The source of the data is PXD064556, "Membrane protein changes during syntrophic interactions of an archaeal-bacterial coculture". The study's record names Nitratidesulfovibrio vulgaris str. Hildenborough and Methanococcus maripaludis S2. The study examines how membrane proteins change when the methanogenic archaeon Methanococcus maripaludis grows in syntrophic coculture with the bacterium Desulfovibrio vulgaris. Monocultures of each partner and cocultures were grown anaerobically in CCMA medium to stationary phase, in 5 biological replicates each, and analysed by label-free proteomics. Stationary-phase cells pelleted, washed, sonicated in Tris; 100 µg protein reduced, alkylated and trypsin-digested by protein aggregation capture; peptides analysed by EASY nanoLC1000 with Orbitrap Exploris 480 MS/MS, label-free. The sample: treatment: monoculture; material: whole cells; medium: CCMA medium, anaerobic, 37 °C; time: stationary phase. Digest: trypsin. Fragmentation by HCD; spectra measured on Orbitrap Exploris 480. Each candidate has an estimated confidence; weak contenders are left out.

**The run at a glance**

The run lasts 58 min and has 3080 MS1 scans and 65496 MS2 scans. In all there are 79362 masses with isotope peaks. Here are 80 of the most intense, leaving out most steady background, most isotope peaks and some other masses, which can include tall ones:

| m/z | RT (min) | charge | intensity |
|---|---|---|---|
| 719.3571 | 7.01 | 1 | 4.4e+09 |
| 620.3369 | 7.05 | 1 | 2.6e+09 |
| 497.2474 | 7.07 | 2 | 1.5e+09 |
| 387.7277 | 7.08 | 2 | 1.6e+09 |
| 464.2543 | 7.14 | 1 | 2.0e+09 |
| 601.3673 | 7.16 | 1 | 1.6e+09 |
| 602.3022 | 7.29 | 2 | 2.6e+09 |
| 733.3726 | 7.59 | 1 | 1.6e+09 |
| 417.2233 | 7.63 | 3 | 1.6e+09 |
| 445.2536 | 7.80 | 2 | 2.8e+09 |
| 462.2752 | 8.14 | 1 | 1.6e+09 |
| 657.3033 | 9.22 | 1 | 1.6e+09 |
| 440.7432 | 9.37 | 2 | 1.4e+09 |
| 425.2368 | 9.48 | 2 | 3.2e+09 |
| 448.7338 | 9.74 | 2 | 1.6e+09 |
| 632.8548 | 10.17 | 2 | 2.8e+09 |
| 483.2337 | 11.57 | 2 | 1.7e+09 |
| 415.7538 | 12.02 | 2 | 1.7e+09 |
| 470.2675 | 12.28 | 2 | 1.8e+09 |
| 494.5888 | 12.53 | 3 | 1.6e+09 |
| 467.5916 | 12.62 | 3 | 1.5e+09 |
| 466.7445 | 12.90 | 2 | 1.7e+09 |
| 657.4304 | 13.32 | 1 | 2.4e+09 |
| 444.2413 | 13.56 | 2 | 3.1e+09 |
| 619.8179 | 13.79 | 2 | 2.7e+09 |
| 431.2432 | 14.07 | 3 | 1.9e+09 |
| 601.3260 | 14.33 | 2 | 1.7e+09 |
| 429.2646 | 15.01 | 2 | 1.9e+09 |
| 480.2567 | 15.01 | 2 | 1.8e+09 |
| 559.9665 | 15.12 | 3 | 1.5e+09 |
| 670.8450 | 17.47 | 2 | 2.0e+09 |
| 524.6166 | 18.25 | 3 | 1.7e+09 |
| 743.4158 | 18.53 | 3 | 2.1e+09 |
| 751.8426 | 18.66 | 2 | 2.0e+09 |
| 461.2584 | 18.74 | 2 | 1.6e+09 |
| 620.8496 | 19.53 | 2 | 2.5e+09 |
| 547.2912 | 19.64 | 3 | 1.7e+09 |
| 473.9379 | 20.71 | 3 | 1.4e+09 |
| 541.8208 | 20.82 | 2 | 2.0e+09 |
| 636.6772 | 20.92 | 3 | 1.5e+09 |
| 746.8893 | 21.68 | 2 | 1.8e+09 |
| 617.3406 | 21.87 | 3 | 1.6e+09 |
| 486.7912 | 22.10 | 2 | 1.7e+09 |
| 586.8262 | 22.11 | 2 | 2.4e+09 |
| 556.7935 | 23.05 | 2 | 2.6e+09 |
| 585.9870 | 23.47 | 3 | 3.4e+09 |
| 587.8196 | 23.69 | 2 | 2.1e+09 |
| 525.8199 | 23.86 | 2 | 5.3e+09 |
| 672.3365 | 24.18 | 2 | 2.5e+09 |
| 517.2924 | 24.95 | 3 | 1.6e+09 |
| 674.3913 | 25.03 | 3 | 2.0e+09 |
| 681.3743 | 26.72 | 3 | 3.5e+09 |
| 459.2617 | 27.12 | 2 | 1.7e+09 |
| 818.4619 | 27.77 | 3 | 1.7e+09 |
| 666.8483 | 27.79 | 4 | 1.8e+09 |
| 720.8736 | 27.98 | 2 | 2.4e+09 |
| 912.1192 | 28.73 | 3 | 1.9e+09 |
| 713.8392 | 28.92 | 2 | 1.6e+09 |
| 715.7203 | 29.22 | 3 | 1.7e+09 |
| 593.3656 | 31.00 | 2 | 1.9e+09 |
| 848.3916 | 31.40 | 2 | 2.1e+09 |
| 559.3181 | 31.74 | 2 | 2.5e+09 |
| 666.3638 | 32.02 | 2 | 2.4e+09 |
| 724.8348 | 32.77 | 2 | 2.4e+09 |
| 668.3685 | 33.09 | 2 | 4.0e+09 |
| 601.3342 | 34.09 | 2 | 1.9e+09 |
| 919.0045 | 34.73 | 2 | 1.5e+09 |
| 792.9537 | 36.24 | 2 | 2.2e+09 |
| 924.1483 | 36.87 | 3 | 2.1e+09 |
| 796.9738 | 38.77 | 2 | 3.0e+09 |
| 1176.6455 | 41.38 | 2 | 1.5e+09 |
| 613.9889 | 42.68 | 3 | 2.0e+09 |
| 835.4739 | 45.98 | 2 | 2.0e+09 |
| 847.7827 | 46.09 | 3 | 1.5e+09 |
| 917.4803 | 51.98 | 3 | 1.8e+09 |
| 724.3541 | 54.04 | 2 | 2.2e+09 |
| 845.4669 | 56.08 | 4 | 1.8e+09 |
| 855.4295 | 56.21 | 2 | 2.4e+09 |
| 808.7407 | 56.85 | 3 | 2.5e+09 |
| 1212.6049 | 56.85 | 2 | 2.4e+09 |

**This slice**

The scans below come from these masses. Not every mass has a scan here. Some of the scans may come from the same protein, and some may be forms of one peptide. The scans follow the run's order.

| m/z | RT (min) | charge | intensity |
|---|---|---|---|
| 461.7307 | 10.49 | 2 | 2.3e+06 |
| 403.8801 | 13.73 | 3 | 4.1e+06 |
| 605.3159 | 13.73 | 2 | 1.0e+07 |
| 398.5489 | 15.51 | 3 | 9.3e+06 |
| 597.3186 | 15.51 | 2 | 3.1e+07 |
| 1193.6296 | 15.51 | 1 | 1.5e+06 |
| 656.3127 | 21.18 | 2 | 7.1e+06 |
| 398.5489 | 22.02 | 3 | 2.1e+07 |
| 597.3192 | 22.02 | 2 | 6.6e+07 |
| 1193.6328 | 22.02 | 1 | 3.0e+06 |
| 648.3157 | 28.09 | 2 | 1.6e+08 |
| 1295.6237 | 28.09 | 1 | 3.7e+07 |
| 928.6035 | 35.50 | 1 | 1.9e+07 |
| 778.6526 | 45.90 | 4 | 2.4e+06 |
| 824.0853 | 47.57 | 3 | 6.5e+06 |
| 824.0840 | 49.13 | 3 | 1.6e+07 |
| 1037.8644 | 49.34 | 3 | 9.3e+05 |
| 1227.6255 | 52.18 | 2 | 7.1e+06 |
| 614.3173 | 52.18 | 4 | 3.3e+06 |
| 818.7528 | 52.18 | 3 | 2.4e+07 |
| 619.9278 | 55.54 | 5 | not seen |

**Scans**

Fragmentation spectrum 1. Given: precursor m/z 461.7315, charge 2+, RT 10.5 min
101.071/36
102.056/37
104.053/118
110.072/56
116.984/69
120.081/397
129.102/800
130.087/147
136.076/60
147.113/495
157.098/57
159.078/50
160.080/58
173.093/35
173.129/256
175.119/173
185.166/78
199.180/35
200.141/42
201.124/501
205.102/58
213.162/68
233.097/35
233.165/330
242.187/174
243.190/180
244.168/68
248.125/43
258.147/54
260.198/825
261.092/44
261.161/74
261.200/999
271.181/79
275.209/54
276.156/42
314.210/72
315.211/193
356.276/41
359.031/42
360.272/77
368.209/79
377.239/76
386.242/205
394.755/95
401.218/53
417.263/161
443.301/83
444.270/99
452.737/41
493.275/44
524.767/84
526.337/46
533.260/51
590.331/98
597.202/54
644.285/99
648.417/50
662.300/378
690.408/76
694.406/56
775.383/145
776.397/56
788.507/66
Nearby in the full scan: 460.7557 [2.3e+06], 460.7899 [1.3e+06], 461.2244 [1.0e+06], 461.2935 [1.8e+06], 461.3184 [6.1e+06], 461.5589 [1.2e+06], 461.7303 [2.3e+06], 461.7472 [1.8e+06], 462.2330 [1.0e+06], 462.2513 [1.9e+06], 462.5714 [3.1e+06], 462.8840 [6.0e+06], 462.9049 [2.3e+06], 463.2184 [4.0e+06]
Explained peaks: 147.113 y1, 276.156 y2, 533.260 y4, 662.300 y5, 775.383 y6, 261.161 b2, 129.102 y1-H2O, 130.087 y1-NH3, 258.147 y2-H2O, 644.285 y5-H2O, 233.165 a2, 101.071 immonium Q, 102.056 immonium E, 120.081 immonium F
Shortlist:
  FIEQEEK | 0.98
Source protein: Thermosome subunit (groL, A0A2L1CBG1)

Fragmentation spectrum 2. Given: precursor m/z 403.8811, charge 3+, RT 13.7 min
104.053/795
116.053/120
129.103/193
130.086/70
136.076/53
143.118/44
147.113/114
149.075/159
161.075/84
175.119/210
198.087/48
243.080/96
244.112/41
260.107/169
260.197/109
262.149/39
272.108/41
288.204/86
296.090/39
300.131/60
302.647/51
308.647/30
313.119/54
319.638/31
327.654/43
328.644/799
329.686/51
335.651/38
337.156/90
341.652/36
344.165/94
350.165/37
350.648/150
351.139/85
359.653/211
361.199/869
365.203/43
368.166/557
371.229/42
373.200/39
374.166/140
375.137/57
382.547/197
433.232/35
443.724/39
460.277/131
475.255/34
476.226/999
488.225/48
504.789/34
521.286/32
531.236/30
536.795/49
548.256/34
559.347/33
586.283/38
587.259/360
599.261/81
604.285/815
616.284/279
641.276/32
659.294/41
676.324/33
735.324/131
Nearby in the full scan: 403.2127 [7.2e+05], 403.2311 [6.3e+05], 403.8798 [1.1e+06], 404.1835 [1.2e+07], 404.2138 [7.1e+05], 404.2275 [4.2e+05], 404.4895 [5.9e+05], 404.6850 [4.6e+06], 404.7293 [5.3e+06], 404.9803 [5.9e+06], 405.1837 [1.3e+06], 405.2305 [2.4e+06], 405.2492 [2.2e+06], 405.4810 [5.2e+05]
Explained peaks: 147.113 y1, 260.197 y2, 460.277 y4, 559.347 y5, 475.255 y8++, 129.103 y1-H2O, 130.086 y1-NH3, 371.229 y3-H2O, 244.112 b4-NH3++, 382.547 parent-CH4SO+++, 104.053 immonium M
Shortlist:
  M[+15.9949]LKDM[+15.9949]VAEIK | 0.90
Source protein: Thermosome subunit (groL, A0A2L1CBG1)

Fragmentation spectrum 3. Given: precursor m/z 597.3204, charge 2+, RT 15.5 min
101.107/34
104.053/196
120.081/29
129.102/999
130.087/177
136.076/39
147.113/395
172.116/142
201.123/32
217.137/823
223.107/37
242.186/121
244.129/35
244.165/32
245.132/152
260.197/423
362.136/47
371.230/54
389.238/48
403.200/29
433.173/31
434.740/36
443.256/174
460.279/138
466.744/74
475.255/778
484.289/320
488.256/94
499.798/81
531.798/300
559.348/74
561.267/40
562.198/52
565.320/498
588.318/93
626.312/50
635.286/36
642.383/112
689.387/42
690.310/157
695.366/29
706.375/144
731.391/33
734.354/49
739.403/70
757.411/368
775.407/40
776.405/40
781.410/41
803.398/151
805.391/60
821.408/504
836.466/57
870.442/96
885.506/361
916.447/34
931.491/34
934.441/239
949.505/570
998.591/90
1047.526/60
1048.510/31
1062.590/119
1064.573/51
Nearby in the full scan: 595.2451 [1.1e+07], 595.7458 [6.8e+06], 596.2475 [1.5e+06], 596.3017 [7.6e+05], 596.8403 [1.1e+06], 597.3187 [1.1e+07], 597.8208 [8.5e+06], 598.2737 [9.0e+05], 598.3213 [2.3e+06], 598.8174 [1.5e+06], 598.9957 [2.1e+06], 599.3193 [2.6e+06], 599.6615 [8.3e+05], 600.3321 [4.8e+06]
Relative to scan 2, the neutral mass is about 16.00 Da lighter. The peaks in common include that scan's y1, y2, y4, y5 and y8++.
Explained peaks: 147.113 y1, 260.197 y2, 389.238 y3, 460.279 y4, 559.348 y5, 706.375 y6, 821.408 y7, 949.505 y8, 475.255 y8++, 1062.590 y9, 531.798 y9++, 245.132 b2, 488.256 b4, 635.286 b5, 734.354 b6, 805.391 b7, 403.200 b7++, 934.441 b8, 1047.526 b9, 129.102 y1-H2O, 130.087 y1-NH3, 242.186 y2-H2O, 371.230 y3-H2O, 443.256 y4-NH3, 642.383 y6-CH4SO, 757.411 y7-CH4SO, 803.398 y7-H2O, 885.506 y8-CH4SO, 931.491 y8-H2O, 466.744 y8-NH3++, 998.591 y9-CH4SO, 499.798 y9-CH4SO++, 870.442 b8-CH4SO, 217.137 a2, 565.320 parent-CH4SO++, 588.318 parent-H2O++, 244.129 internal KD, 362.136 internal DM[+15.9949]V, 433.173 internal DM[+15.9949]VA, 101.107 immonium K, 104.053 immonium M
Shortlist:
  MLKDM[+15.9949]VAEIK | 0.99
Source protein: Thermosome subunit (groL, A0A2L1CBG1)

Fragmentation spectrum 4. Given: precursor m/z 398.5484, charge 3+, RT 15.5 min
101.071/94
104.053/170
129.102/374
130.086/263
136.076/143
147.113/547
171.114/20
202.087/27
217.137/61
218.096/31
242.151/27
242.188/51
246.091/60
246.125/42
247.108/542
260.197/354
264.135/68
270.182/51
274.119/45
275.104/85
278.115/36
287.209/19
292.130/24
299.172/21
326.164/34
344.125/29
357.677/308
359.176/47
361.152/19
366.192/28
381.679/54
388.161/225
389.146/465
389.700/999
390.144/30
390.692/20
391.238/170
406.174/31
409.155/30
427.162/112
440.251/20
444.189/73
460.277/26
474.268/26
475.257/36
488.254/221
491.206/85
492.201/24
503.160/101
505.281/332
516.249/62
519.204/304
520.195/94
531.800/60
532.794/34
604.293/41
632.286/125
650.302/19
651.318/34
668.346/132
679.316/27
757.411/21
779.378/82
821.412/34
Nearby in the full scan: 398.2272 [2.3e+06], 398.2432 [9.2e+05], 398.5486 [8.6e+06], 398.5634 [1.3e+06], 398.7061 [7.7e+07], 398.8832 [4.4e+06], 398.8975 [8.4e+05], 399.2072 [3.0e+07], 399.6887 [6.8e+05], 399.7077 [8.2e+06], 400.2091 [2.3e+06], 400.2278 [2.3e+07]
Same neutral mass as scan 3, in a different charge state and at about the same time. The peaks in common include scan 3's b4, y1, y2, y4, y7, y8++ and y9++.
Explained peaks: 147.113 y1, 260.197 y2, 460.277 y4, 821.412 y7, 475.257 y8++, 531.800 y9++, 488.254 b4, 129.102 y1-H2O, 130.086 y1-NH3, 242.188 y2-H2O, 757.411 y7-CH4SO, 217.137 a2, 104.053 immonium M
Shortlist:
  MLKDM[+15.9949]VAEIK | 0.99
Source protein: Thermosome subunit (groL, A0A2L1CBG1)

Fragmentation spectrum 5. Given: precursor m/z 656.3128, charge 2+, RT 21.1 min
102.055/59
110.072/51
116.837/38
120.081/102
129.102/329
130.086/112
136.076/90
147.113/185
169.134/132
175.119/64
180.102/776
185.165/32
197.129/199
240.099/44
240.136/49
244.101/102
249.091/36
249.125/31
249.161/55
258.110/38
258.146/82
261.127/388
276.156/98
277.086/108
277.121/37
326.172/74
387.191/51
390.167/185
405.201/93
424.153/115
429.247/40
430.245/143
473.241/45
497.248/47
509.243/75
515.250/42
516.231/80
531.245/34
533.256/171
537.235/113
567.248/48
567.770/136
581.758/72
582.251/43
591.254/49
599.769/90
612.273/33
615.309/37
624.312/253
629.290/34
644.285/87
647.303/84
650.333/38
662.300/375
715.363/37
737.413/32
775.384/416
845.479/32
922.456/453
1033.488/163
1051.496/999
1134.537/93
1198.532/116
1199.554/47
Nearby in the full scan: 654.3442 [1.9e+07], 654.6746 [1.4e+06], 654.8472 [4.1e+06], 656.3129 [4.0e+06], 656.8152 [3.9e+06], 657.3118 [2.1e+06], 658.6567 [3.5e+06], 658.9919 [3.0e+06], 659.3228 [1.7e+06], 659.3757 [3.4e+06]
Compared with scan 1, the neutral mass is about 389.16 Da heavier. Recurring here: scan 1's y1, y2, y4, y5 and y6.
Explained peaks: 147.113 y1, 276.156 y2, 405.201 y3, 533.256 y4, 662.300 y5, 775.384 y6, 922.456 y7, 1051.496 y8, 1198.532 y9, 599.769 y9++, 261.127 b2, 390.167 b3, 537.235 b4, 129.102 y1-H2O, 130.086 y1-NH3, 258.146 y2-H2O, 387.191 y3-H2O, 515.250 y4-H2O, 516.231 y4-NH3, 644.285 y5-H2O, 1033.488 y8-H2O, 1134.537 y9-CH4SO, 567.770 y9-CH4SO++, 591.254 y9-NH3++, 197.129 b2-CH4SO, 326.172 b3-CH4SO, 473.241 b4-CH4SO, 715.363 b6-CH4SO, 509.243 a4, 624.312 parent-CH4SO++, 647.303 parent-H2O++, 240.099 internal EQ-H2O, 249.091 internal M[+15.9949]E-CO, 249.125 internal EF-CO, 258.110 internal EQ, 277.086 internal M[+15.9949]E, 277.121 internal EF, 424.153 internal M[+15.9949]EF, 102.055 immonium E, 120.081 immonium F
Shortlist:
  LM[+15.9949]EFIEQEEK | 0.99
Source protein: Thermosome subunit (groL, A0A2L1CBG1)

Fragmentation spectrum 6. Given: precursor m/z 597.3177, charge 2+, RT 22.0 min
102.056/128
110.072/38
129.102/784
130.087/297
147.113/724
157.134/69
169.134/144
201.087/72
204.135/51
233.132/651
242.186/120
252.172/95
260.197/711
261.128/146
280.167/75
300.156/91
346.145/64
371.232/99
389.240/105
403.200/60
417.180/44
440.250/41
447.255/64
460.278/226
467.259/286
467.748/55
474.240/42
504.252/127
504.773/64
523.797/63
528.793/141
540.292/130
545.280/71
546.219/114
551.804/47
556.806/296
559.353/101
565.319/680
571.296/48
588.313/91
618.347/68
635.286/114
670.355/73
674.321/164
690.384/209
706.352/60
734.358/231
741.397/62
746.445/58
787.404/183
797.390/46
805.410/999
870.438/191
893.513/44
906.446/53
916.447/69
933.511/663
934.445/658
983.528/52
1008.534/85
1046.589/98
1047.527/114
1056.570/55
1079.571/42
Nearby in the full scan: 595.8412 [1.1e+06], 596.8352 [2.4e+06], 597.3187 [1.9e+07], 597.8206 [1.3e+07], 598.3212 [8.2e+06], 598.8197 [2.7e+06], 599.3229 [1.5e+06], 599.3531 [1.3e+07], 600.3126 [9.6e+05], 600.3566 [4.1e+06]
Same neutral mass as scan 4, at another charge, but 6 min later. A modification may sit on another residue here, which would move the fragments between the two sites. Recurring here: that scan's y1, y2 and y4.
Explained peaks: 147.113 y1, 260.197 y2, 389.240 y3, 460.278 y4, 559.353 y5, 690.384 y6, 933.511 y8, 467.259 y8++, 1046.589 y9, 523.797 y9++, 261.128 b2, 504.252 b4, 635.286 b5, 734.358 b6, 805.410 b7, 403.200 b7++, 934.445 b8, 1047.527 b9, 129.102 y1-H2O, 130.087 y1-NH3, 242.186 y2-H2O, 371.232 y3-H2O, 787.404 y7-H2O, 440.250 b4-CH4SO, 571.296 b5-CH4SO, 741.397 b7-CH4SO, 870.438 b8-CH4SO, 983.528 b9-CH4SO, 233.132 a2, 906.446 a8, 565.319 parent-CH4SO++, 588.313 parent-H2O++, 201.087 internal AE, 300.156 internal VAE, 346.145 internal DMV, 417.180 internal DMVA, 474.240 internal KDMV, 102.056 immonium E
Shortlist:
  M[+15.9949]LKDMVAEIK | 0.99
Source protein: Thermosome subunit (groL, A0A2L1CBG1)

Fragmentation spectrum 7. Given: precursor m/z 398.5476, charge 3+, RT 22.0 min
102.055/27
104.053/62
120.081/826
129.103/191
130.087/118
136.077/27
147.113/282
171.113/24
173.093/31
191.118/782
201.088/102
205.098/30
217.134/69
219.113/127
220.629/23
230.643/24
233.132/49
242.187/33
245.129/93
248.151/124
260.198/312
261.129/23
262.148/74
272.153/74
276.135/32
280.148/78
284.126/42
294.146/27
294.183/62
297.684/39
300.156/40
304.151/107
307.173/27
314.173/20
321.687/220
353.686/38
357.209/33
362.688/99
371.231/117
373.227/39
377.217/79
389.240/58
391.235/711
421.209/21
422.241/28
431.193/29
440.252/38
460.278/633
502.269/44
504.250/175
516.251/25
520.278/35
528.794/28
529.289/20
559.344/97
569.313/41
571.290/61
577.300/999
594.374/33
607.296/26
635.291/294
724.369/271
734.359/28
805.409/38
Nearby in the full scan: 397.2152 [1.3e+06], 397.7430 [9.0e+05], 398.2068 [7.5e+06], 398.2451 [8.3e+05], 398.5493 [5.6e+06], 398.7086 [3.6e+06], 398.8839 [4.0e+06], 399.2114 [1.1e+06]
The same neutral mass as scan 6, in a different charge state and at about the same time. The peaks in common include scan 6's b4, b5, b6, y1, y2, y3, y4 and y5.
Explained peaks: 147.113 y1, 260.198 y2, 389.240 y3, 460.278 y4, 230.643 y4++, 559.344 y5, 261.129 b2, 504.250 b4, 635.291 b5, 734.359 b6, 129.103 y1-H2O, 130.087 y1-NH3, 242.187 y2-H2O, 371.231 y3-H2O, 440.252 b4-CH4SO, 571.290 b5-CH4SO, 233.132 a2, 607.296 a5, 377.217 parent-CH4SO+++, 300.156 internal VAE, 314.173 internal AEI, 102.055 immonium E, 104.053 immonium M
Shortlist:
  M[+15.9949]LKDMVAEIK | 0.95
Source protein: Thermosome subunit (groL, A0A2L1CBG1)
Probably mixed in: AFGEPFK [z=2] - 219.113 b2, 276.135 b3, 294.183 y2, 391.235 y3, 520.278 y4, 577.300 y5, 724.369 y6

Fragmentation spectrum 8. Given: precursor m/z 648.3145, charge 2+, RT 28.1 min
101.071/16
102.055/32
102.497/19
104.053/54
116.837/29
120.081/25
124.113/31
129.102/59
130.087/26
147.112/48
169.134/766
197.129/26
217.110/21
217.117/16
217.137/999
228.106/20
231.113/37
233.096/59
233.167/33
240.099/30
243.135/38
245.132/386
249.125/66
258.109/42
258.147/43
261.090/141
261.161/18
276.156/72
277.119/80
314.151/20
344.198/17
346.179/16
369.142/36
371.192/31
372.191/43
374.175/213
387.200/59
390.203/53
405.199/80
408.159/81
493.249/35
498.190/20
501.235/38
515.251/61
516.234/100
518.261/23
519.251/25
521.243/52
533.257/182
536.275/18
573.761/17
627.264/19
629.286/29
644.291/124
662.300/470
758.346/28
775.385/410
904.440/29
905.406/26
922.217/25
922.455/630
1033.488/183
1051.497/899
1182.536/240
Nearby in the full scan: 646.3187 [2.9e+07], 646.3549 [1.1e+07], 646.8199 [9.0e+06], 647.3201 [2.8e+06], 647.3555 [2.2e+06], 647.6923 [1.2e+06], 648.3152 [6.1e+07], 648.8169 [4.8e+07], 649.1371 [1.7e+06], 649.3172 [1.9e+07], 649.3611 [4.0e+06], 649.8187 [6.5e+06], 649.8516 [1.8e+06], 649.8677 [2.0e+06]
Relative to scan 5, the neutral mass is about 16.00 Da lighter. The peaks in common include scan 5's y1, y2, y3, y4, y5, y6, y7 and y8. Shifted by that mass: that scan's b2 to 245.132, b3 to 374.175, b4 to 521.243, y9 to 1182.536.
Explained peaks: 147.112 y1, 276.156 y2, 405.199 y3, 533.257 y4, 662.300 y5, 775.385 y6, 922.455 y7, 1051.497 y8, 1182.536 y9, 245.132 b2, 374.175 b3, 521.243 b4, 129.102 y1-H2O, 130.087 y1-NH3, 258.147 y2-H2O, 515.251 y4-H2O, 516.234 y4-NH3, 644.291 y5-H2O, 904.440 y7-H2O, 1033.488 y8-H2O, 217.137 a2, 346.179 a3, 493.249 a4, 233.096 internal ME-CO, 233.167 internal FI-CO, 240.099 internal EQ-H2O, 243.135 internal IE, 249.125 internal EF-CO, 258.109 internal EQ, 261.090 internal ME, 261.161 internal FI, 277.119 internal EF, 371.192 internal IEQ, 372.191 internal EFI-H2O, 390.203 internal EFI, 408.159 internal MEF, 518.261 internal FIEQ, 101.071 immonium Q, 102.055 immonium E, 104.053 immonium M, 120.081 immonium F
Shortlist:
  LMEFIEQEEK | 0.99
Source protein: Thermosome subunit (groL, A0A2L1CBG1)

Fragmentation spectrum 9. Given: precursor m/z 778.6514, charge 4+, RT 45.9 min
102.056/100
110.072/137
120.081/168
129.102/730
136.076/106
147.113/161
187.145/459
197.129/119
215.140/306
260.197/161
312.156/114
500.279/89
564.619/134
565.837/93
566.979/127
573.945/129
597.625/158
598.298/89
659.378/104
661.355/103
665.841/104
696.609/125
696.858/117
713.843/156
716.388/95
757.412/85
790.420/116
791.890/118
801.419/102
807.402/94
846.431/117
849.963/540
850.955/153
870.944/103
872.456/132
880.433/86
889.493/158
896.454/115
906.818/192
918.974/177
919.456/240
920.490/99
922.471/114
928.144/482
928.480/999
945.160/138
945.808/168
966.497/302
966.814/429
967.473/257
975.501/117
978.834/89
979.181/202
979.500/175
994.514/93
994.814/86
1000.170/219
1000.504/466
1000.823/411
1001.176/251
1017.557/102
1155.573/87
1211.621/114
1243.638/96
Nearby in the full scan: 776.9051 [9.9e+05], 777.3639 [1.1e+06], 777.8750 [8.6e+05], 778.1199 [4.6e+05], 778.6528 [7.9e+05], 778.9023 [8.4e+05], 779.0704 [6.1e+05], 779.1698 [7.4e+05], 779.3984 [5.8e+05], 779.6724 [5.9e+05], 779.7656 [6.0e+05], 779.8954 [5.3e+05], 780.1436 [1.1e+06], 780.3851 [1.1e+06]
Explained peaks: 147.113 y1, 260.197 y2, 661.355 y11++, 790.420 y13++, 918.974 y15++, 975.501 y16++, 1243.638 y20++, 928.144 y23+++, 966.497 y24+++, 1000.170 y25+++, 215.140 b2, 129.102 y1-H2O, 757.412 y7-CH4SO, 1211.621 y20-CH4SO++, 197.129 b2-H2O, 312.156 b3-H2O, 187.145 a2, 102.056 immonium E, 120.081 immonium F, 928.480 y23+++ iso1, 1000.504 y25+++ iso1
Shortlist:
  ITDPAKLM[+15.9949]EFIEQEEKMLKDM[+15.9949]VAEIK | 0.45
  ITDPAKLM[+15.9949]EFIEQEEKM[+15.9949]LKDMVAEIK | 0.40
Source protein: Thermosome subunit (groL, A0A2L1CBG1)

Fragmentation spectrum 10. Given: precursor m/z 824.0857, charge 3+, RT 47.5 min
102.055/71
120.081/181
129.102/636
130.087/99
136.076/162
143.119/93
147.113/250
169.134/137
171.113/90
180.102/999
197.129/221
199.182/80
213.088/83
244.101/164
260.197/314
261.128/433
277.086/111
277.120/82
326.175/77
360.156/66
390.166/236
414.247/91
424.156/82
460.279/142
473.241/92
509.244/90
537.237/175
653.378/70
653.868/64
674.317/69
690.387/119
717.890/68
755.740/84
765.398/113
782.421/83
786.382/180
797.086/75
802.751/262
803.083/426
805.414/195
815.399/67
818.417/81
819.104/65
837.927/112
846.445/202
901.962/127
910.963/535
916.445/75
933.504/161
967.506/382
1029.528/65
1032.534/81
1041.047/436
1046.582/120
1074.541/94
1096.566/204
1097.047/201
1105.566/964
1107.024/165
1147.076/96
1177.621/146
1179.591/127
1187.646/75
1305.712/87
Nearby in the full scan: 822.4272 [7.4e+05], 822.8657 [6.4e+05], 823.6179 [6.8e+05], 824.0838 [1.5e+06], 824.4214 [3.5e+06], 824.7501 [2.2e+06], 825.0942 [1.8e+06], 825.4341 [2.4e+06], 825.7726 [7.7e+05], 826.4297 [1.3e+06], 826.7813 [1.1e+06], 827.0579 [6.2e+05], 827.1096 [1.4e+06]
Compared with scan 5, this peptide measures about 1158.62 Da heavier. Shared peaks include scan 5's b2, b3, b4 and y1.
Explained peaks: 147.113 y1, 260.197 y2, 460.279 y4, 690.387 y6, 805.414 y7, 933.504 y8, 1046.582 y9, 1177.621 y10, 1305.712 y11, 653.378 y11++, 717.890 y12++, 782.421 y13++, 846.445 y14++, 910.963 y15++, 967.506 y16++, 1041.047 y17++, 1105.566 y18++, 261.128 b2, 390.166 b3, 537.237 b4, 129.102 y1-H2O, 130.087 y1-NH3, 837.927 y14-NH3++, 901.962 y15-H2O++, 1032.534 y17-NH3++, 1096.566 y18-H2O++, 1097.047 y18-NH3++, 197.129 b2-CH4SO, 326.175 b3-CH4SO, 473.241 b4-CH4SO, 509.244 a4, 802.751 parent-CH4SO+++, 818.417 parent-NH3+++, 143.119 internal VA-CO, 171.113 internal VA, 277.086 internal M[+15.9949]E, 277.120 internal EF, 424.156 internal M[+15.9949]EF, 102.055 immonium E, 120.081 immonium F, 803.083 parent-CH4SO+++ iso1
Shortlist:
  LM[+15.9949]EFIEQEEKMLKDMVAEIK | 0.99
Source protein: Thermosome subunit (groL, A0A2L1CBG1)

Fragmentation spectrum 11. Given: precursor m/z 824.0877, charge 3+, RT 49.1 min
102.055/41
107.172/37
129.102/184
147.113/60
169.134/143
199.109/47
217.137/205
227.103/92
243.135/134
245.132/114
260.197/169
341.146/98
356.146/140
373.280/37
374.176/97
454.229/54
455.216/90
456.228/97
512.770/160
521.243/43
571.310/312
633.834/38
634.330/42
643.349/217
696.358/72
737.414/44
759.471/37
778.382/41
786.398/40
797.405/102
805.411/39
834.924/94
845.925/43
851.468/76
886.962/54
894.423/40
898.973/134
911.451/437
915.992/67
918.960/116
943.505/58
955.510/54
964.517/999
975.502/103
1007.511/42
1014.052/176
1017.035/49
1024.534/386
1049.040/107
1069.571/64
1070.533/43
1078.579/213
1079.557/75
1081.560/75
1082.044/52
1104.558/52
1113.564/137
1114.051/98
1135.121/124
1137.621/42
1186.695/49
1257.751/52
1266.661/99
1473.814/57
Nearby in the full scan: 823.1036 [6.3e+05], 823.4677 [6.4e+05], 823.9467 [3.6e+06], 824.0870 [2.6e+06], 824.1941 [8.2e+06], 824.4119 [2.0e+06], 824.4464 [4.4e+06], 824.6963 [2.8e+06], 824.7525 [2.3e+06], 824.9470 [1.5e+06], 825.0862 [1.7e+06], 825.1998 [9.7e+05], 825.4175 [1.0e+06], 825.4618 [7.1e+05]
The same precursor as scan 10, but 2 min later. A modification may sit on another residue here, which would move the fragments between the two sites. Shared peaks include that scan's y1, y2 and y7.
Explained peaks: 147.113 y1, 260.197 y2, 805.411 y7, 918.960 y15++, 975.502 y16++, 1049.040 y17++, 1113.564 y18++, 245.132 b2, 374.176 b3, 521.243 b4, 634.330 b5, 129.102 y1-H2O, 845.925 y14-NH3++, 886.962 y15-CH4SO++, 943.505 y16-CH4SO++, 1017.035 y17-CH4SO++, 1081.560 y18-CH4SO++, 1104.558 y18-H2O++, 217.137 a2, 102.055 immonium E
Shortlist:
  LMEFIEQEEKM[+15.9949]LKDMVAEIK | 0.80
  LMEFIEQEEKMLKDM[+15.9949]VAEIK | 0.05
Source protein: Thermosome subunit (groL, A0A2L1CBG1)

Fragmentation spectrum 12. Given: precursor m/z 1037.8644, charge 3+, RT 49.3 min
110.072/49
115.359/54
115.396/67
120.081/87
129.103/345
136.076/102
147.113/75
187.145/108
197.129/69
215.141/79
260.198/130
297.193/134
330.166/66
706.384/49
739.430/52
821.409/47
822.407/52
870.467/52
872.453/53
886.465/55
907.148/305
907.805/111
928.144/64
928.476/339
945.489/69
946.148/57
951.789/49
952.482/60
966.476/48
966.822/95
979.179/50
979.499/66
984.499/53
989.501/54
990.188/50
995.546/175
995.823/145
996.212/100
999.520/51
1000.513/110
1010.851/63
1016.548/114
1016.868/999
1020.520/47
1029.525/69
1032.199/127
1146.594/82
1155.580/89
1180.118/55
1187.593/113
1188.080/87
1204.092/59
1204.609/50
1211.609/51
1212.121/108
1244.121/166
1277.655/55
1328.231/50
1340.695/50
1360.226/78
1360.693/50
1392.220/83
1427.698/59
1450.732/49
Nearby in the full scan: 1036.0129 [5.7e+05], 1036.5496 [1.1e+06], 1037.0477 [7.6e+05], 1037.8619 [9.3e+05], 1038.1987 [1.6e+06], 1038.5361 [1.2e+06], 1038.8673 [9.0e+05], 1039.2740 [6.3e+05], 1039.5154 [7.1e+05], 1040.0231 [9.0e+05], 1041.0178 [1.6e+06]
Relative to scan 3, the neutral mass is about 1917.95 Da heavier. Recurring here: scan 3's y1, y2, y6 and y7.
Explained peaks: 147.113 y1, 260.198 y2, 706.384 y6, 821.409 y7, 928.144 y23+++, 215.141 b2, 330.166 b3, 739.430 b7, 870.467 b8, 999.520 b9, 1146.594 b10, 129.103 y1-H2O, 197.129 b2-H2O, 187.145 a2, 1032.199 parent-NH3+++, 120.081 immonium F
Shortlist:
  ITDPAKLMEFIEQEEKM[+15.9949]LKDM[+15.9949]VAEIK | 0.90
Source protein: Thermosome subunit (groL, A0A2L1CBG1)

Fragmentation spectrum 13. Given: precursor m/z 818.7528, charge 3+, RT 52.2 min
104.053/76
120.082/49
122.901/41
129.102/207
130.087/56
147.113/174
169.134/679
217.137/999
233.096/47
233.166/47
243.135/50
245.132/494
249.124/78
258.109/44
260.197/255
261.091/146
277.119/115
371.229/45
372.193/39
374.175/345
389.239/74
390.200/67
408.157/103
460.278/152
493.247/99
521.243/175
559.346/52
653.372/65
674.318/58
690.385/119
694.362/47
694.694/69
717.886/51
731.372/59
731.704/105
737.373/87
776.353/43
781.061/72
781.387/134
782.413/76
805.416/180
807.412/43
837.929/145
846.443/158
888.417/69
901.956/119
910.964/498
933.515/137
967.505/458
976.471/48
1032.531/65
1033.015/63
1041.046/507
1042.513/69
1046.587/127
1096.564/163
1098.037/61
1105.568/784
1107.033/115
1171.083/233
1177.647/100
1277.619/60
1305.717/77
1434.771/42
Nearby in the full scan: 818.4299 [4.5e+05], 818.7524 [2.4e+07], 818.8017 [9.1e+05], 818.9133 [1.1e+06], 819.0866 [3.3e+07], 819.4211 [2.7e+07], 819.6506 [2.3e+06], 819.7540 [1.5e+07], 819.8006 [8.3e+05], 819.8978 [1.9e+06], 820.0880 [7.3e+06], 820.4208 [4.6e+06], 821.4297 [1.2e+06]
Relative to scan 10, this peptide measures about 16.00 Da lighter. Recurring here: scan 10's y11++, y12++, y13++, y14++, y15++, y16++, y17++ and y18++. Shifted by that mass: that scan's b2 to 245.132, b3 to 374.175, b4 to 521.243.
Explained peaks: 147.113 y1, 260.197 y2, 389.239 y3, 460.278 y4, 559.346 y5, 690.385 y6, 805.416 y7, 933.515 y8, 1046.587 y9, 1177.647 y10, 1305.717 y11, 653.372 y11++, 1434.771 y12, 717.886 y12++, 782.413 y13++, 846.443 y14++, 910.964 y15++, 967.505 y16++, 1041.046 y17++, 694.362 y17+++, 1105.568 y18++, 737.373 y18+++, 1171.083 y19++, 781.061 y19+++, 245.132 b2, 374.175 b3, 521.243 b4, 1277.619 b10, 1098.037 b18++, 129.102 y1-H2O, 130.087 y1-NH3, 371.229 y3-H2O, 837.929 y14-NH3++, 901.956 y15-H2O++, 1032.531 y17-NH3++, 1096.564 y18-H2O++, 217.137 a2, 493.247 a4, 233.096 internal ME-CO, 243.135 internal IE, 249.124 internal EF-CO, 258.109 internal EQ, 261.091 internal ME, 277.119 internal EF, 372.193 internal EFI-H2O, 390.200 internal EFI, 408.157 internal MEF, 104.053 immonium M, 120.082 immonium F, 694.694 y17+++ iso1
Shortlist:
  LMEFIEQEEKMLKDMVAEIK | 0.99
Source protein: Thermosome subunit (groL, A0A2L1CBG1)

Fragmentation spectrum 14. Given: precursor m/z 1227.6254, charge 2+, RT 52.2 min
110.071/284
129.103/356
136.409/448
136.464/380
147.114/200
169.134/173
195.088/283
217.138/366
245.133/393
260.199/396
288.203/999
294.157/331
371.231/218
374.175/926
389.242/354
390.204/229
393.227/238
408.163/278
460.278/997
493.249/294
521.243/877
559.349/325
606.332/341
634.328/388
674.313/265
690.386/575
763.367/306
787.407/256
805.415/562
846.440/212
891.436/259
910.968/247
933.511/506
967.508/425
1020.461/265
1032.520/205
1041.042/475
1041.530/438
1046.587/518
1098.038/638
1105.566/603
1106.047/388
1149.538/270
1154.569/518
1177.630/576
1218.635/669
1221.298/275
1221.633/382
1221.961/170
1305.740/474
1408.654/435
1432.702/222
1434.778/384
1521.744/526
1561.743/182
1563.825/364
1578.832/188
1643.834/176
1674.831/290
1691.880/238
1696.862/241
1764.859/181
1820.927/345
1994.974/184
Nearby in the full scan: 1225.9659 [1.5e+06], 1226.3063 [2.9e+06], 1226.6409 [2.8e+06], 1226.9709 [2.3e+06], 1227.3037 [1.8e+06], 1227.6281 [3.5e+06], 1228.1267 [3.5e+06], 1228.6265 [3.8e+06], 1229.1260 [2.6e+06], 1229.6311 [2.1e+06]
The same neutral mass as scan 13, at another charge and at about the same time. Shared peaks include scan 13's y10, y11, y12, y14++, y15++, y16++, y17++ and y18++.
Explained peaks: 147.114 y1, 260.199 y2, 389.242 y3, 460.278 y4, 559.349 y5, 690.386 y6, 805.415 y7, 933.511 y8, 1046.587 y9, 1177.630 y10, 1305.740 y11, 1434.778 y12, 1563.825 y13, 1691.880 y14, 846.440 y14++, 1820.927 y15, 910.968 y15++, 967.508 y16++, 1041.042 y17++, 1105.566 y18++, 245.133 b2, 374.175 b3, 521.243 b4, 634.328 b5, 763.367 b6, 891.436 b7, 1020.461 b8, 1149.538 b9, 1408.654 b11, 1521.744 b12, 1764.859 b14, 1994.974 b16, 1098.038 b18++, 1154.569 b19++, 129.103 y1-H2O, 371.231 y3-H2O, 787.407 y7-H2O, 1674.831 y14-NH3, 1032.520 y17-NH3++, 217.138 a2, 493.249 a4, 606.332 a5, 1218.635 parent-H2O++, 390.204 internal EFI, 408.163 internal MEF
Shortlist:
  LMEFIEQEEKMLKDMVAEIK | 0.99
Source protein: Thermosome subunit (groL, A0A2L1CBG1)

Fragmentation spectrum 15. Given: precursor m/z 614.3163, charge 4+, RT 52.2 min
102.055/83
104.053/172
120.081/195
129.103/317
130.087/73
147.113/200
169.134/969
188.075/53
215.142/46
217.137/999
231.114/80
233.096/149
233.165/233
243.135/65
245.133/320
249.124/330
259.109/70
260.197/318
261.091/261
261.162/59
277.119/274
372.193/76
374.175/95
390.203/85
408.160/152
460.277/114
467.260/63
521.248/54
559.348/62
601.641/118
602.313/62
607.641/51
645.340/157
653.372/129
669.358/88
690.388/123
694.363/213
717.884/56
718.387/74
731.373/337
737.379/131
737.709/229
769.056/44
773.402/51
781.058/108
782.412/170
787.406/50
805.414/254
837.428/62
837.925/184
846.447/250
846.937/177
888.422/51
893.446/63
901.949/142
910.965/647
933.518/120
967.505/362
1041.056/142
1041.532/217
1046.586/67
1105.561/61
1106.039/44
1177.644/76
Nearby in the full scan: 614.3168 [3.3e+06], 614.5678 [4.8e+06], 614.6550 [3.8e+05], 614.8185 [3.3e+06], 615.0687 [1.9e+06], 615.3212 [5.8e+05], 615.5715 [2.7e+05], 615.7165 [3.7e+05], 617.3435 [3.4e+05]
Same neutral mass as scan 14, in a different charge state and at about the same time. The peaks in common include scan 14's y7, y8, y9, y10, y14++, y15++, y16++ and y18++.
Explained peaks: 147.113 y1, 260.197 y2, 460.277 y4, 559.348 y5, 690.388 y6, 805.414 y7, 933.518 y8, 467.260 y8++, 1046.586 y9, 1177.644 y10, 653.372 y11++, 717.884 y12++, 782.412 y13++, 846.447 y14++, 910.965 y15++, 607.641 y15+++, 967.505 y16++, 645.340 y16+++, 694.363 y17+++, 1105.561 y18++, 737.379 y18+++, 781.058 y19+++, 245.133 b2, 374.175 b3, 521.248 b4, 129.103 y1-H2O, 130.087 y1-NH3, 787.406 y7-H2O, 773.402 y13-H2O++, 837.428 y14-H2O++, 837.925 y14-NH3++, 901.949 y15-H2O++, 217.137 a2, 215.142 internal IE-CO, 233.096 internal ME-CO, 233.165 internal FI-CO, 243.135 internal IE, 249.124 internal EF-CO, 259.109 internal EF-H2O, 261.091 internal ME, 261.162 internal FI, 277.119 internal EF, 372.193 internal EFI-H2O, 390.203 internal EFI, 408.160 internal MEF, 102.055 immonium E, 104.053 immonium M, 120.081 immonium F, 718.387 y12++ iso1, 737.709 y18+++ iso1
Shortlist:
  LMEFIEQEEKMLKDMVAEIK | 0.99
Source protein: Thermosome subunit (groL, A0A2L1CBG1)

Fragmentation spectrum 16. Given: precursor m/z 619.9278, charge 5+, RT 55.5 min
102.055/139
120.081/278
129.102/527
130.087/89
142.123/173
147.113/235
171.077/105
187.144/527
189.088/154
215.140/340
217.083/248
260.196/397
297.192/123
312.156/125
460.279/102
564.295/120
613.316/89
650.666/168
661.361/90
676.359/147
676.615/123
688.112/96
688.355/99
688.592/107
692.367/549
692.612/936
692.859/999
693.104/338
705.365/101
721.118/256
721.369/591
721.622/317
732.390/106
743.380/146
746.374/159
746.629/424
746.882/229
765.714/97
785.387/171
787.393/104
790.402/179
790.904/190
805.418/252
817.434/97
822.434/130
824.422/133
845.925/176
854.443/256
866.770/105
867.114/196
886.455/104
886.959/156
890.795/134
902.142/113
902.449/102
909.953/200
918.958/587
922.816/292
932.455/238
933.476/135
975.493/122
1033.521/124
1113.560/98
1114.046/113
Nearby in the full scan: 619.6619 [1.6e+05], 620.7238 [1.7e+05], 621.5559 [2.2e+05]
Compared with scan 12, this peptide measures about 15.97 Da lighter. Shared peaks include that scan's b2, y1 and y2. Moved by the same mass, divided by the ion's charge: that scan's y23+++ to 922.816.
Explained peaks: 147.113 y1, 260.196 y2, 460.279 y4, 805.418 y7, 661.361 y11++, 790.402 y13++, 854.443 y14++, 918.958 y15++, 975.493 y16++, 650.666 y16+++, 1113.560 y18++, 866.770 y21+++, 922.816 y23+++, 215.140 b2, 129.102 y1-H2O, 130.087 y1-NH3, 787.393 y7-H2O, 822.434 y14-CH4SO++, 845.925 y14-NH3++, 886.959 y15-CH4SO++, 909.953 y15-H2O++, 312.156 b3-H2O, 187.144 a2, 297.192 internal PAK, 102.055 immonium E, 120.081 immonium F, 790.904 y13++ iso1
Shortlist:
  ITDPAKLMEFIEQEEKM[+15.9949]LKDMVAEIK | 0.85
Source protein: Thermosome subunit (groL, A0A2L1CBG1)

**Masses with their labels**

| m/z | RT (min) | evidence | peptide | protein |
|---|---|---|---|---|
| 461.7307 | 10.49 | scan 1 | FIEQEEK | groL |
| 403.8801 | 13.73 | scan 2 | M[+15.9949]LKDM[+15.9949]VAEIK | groL |
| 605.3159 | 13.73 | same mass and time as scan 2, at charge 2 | M[+15.9949]LKDM[+15.9949]VAEIK | groL |
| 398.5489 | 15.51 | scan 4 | MLKDM[+15.9949]VAEIK | groL |
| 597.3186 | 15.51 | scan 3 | MLKDM[+15.9949]VAEIK | groL |
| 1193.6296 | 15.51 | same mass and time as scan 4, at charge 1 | MLKDM[+15.9949]VAEIK | groL |
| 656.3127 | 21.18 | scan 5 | LM[+15.9949]EFIEQEEK | groL |
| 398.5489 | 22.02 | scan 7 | M[+15.9949]LKDMVAEIK | groL |
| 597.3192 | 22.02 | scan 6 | M[+15.9949]LKDMVAEIK | groL |
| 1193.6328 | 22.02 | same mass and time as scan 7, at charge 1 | M[+15.9949]LKDMVAEIK | groL |
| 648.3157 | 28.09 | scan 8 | LMEFIEQEEK | groL |
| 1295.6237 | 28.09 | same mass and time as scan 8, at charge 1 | LMEFIEQEEK | groL |
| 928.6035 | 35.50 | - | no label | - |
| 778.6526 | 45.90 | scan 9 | ITDPAKLM[+15.9949]EFIEQEEKMLKDM[+15.9949]VAEIK (site uncertain) | groL |
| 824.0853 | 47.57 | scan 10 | LM[+15.9949]EFIEQEEKMLKDMVAEIK | groL |
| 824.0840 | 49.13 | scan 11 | LMEFIEQEEKM[+15.9949]LKDMVAEIK (site uncertain) | groL |
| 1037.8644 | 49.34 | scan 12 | ITDPAKLMEFIEQEEKM[+15.9949]LKDM[+15.9949]VAEIK | groL |
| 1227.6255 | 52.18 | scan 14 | LMEFIEQEEKMLKDMVAEIK | groL |
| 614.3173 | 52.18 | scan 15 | LMEFIEQEEKMLKDMVAEIK | groL |
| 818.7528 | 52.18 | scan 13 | LMEFIEQEEKMLKDMVAEIK | groL |
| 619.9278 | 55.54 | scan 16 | ITDPAKLMEFIEQEEKM[+15.9949]LKDMVAEIK | groL |

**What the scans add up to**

- Scans 1, 2, 3, 4, 5, 6, 7, 8, 9, 10, 11, 12, 13, 14, 15 and 16: 5 peptides of Thermosome subunit (groL, A0A2L1CBG1). These scans cover residues 252-277 of its 543 residues.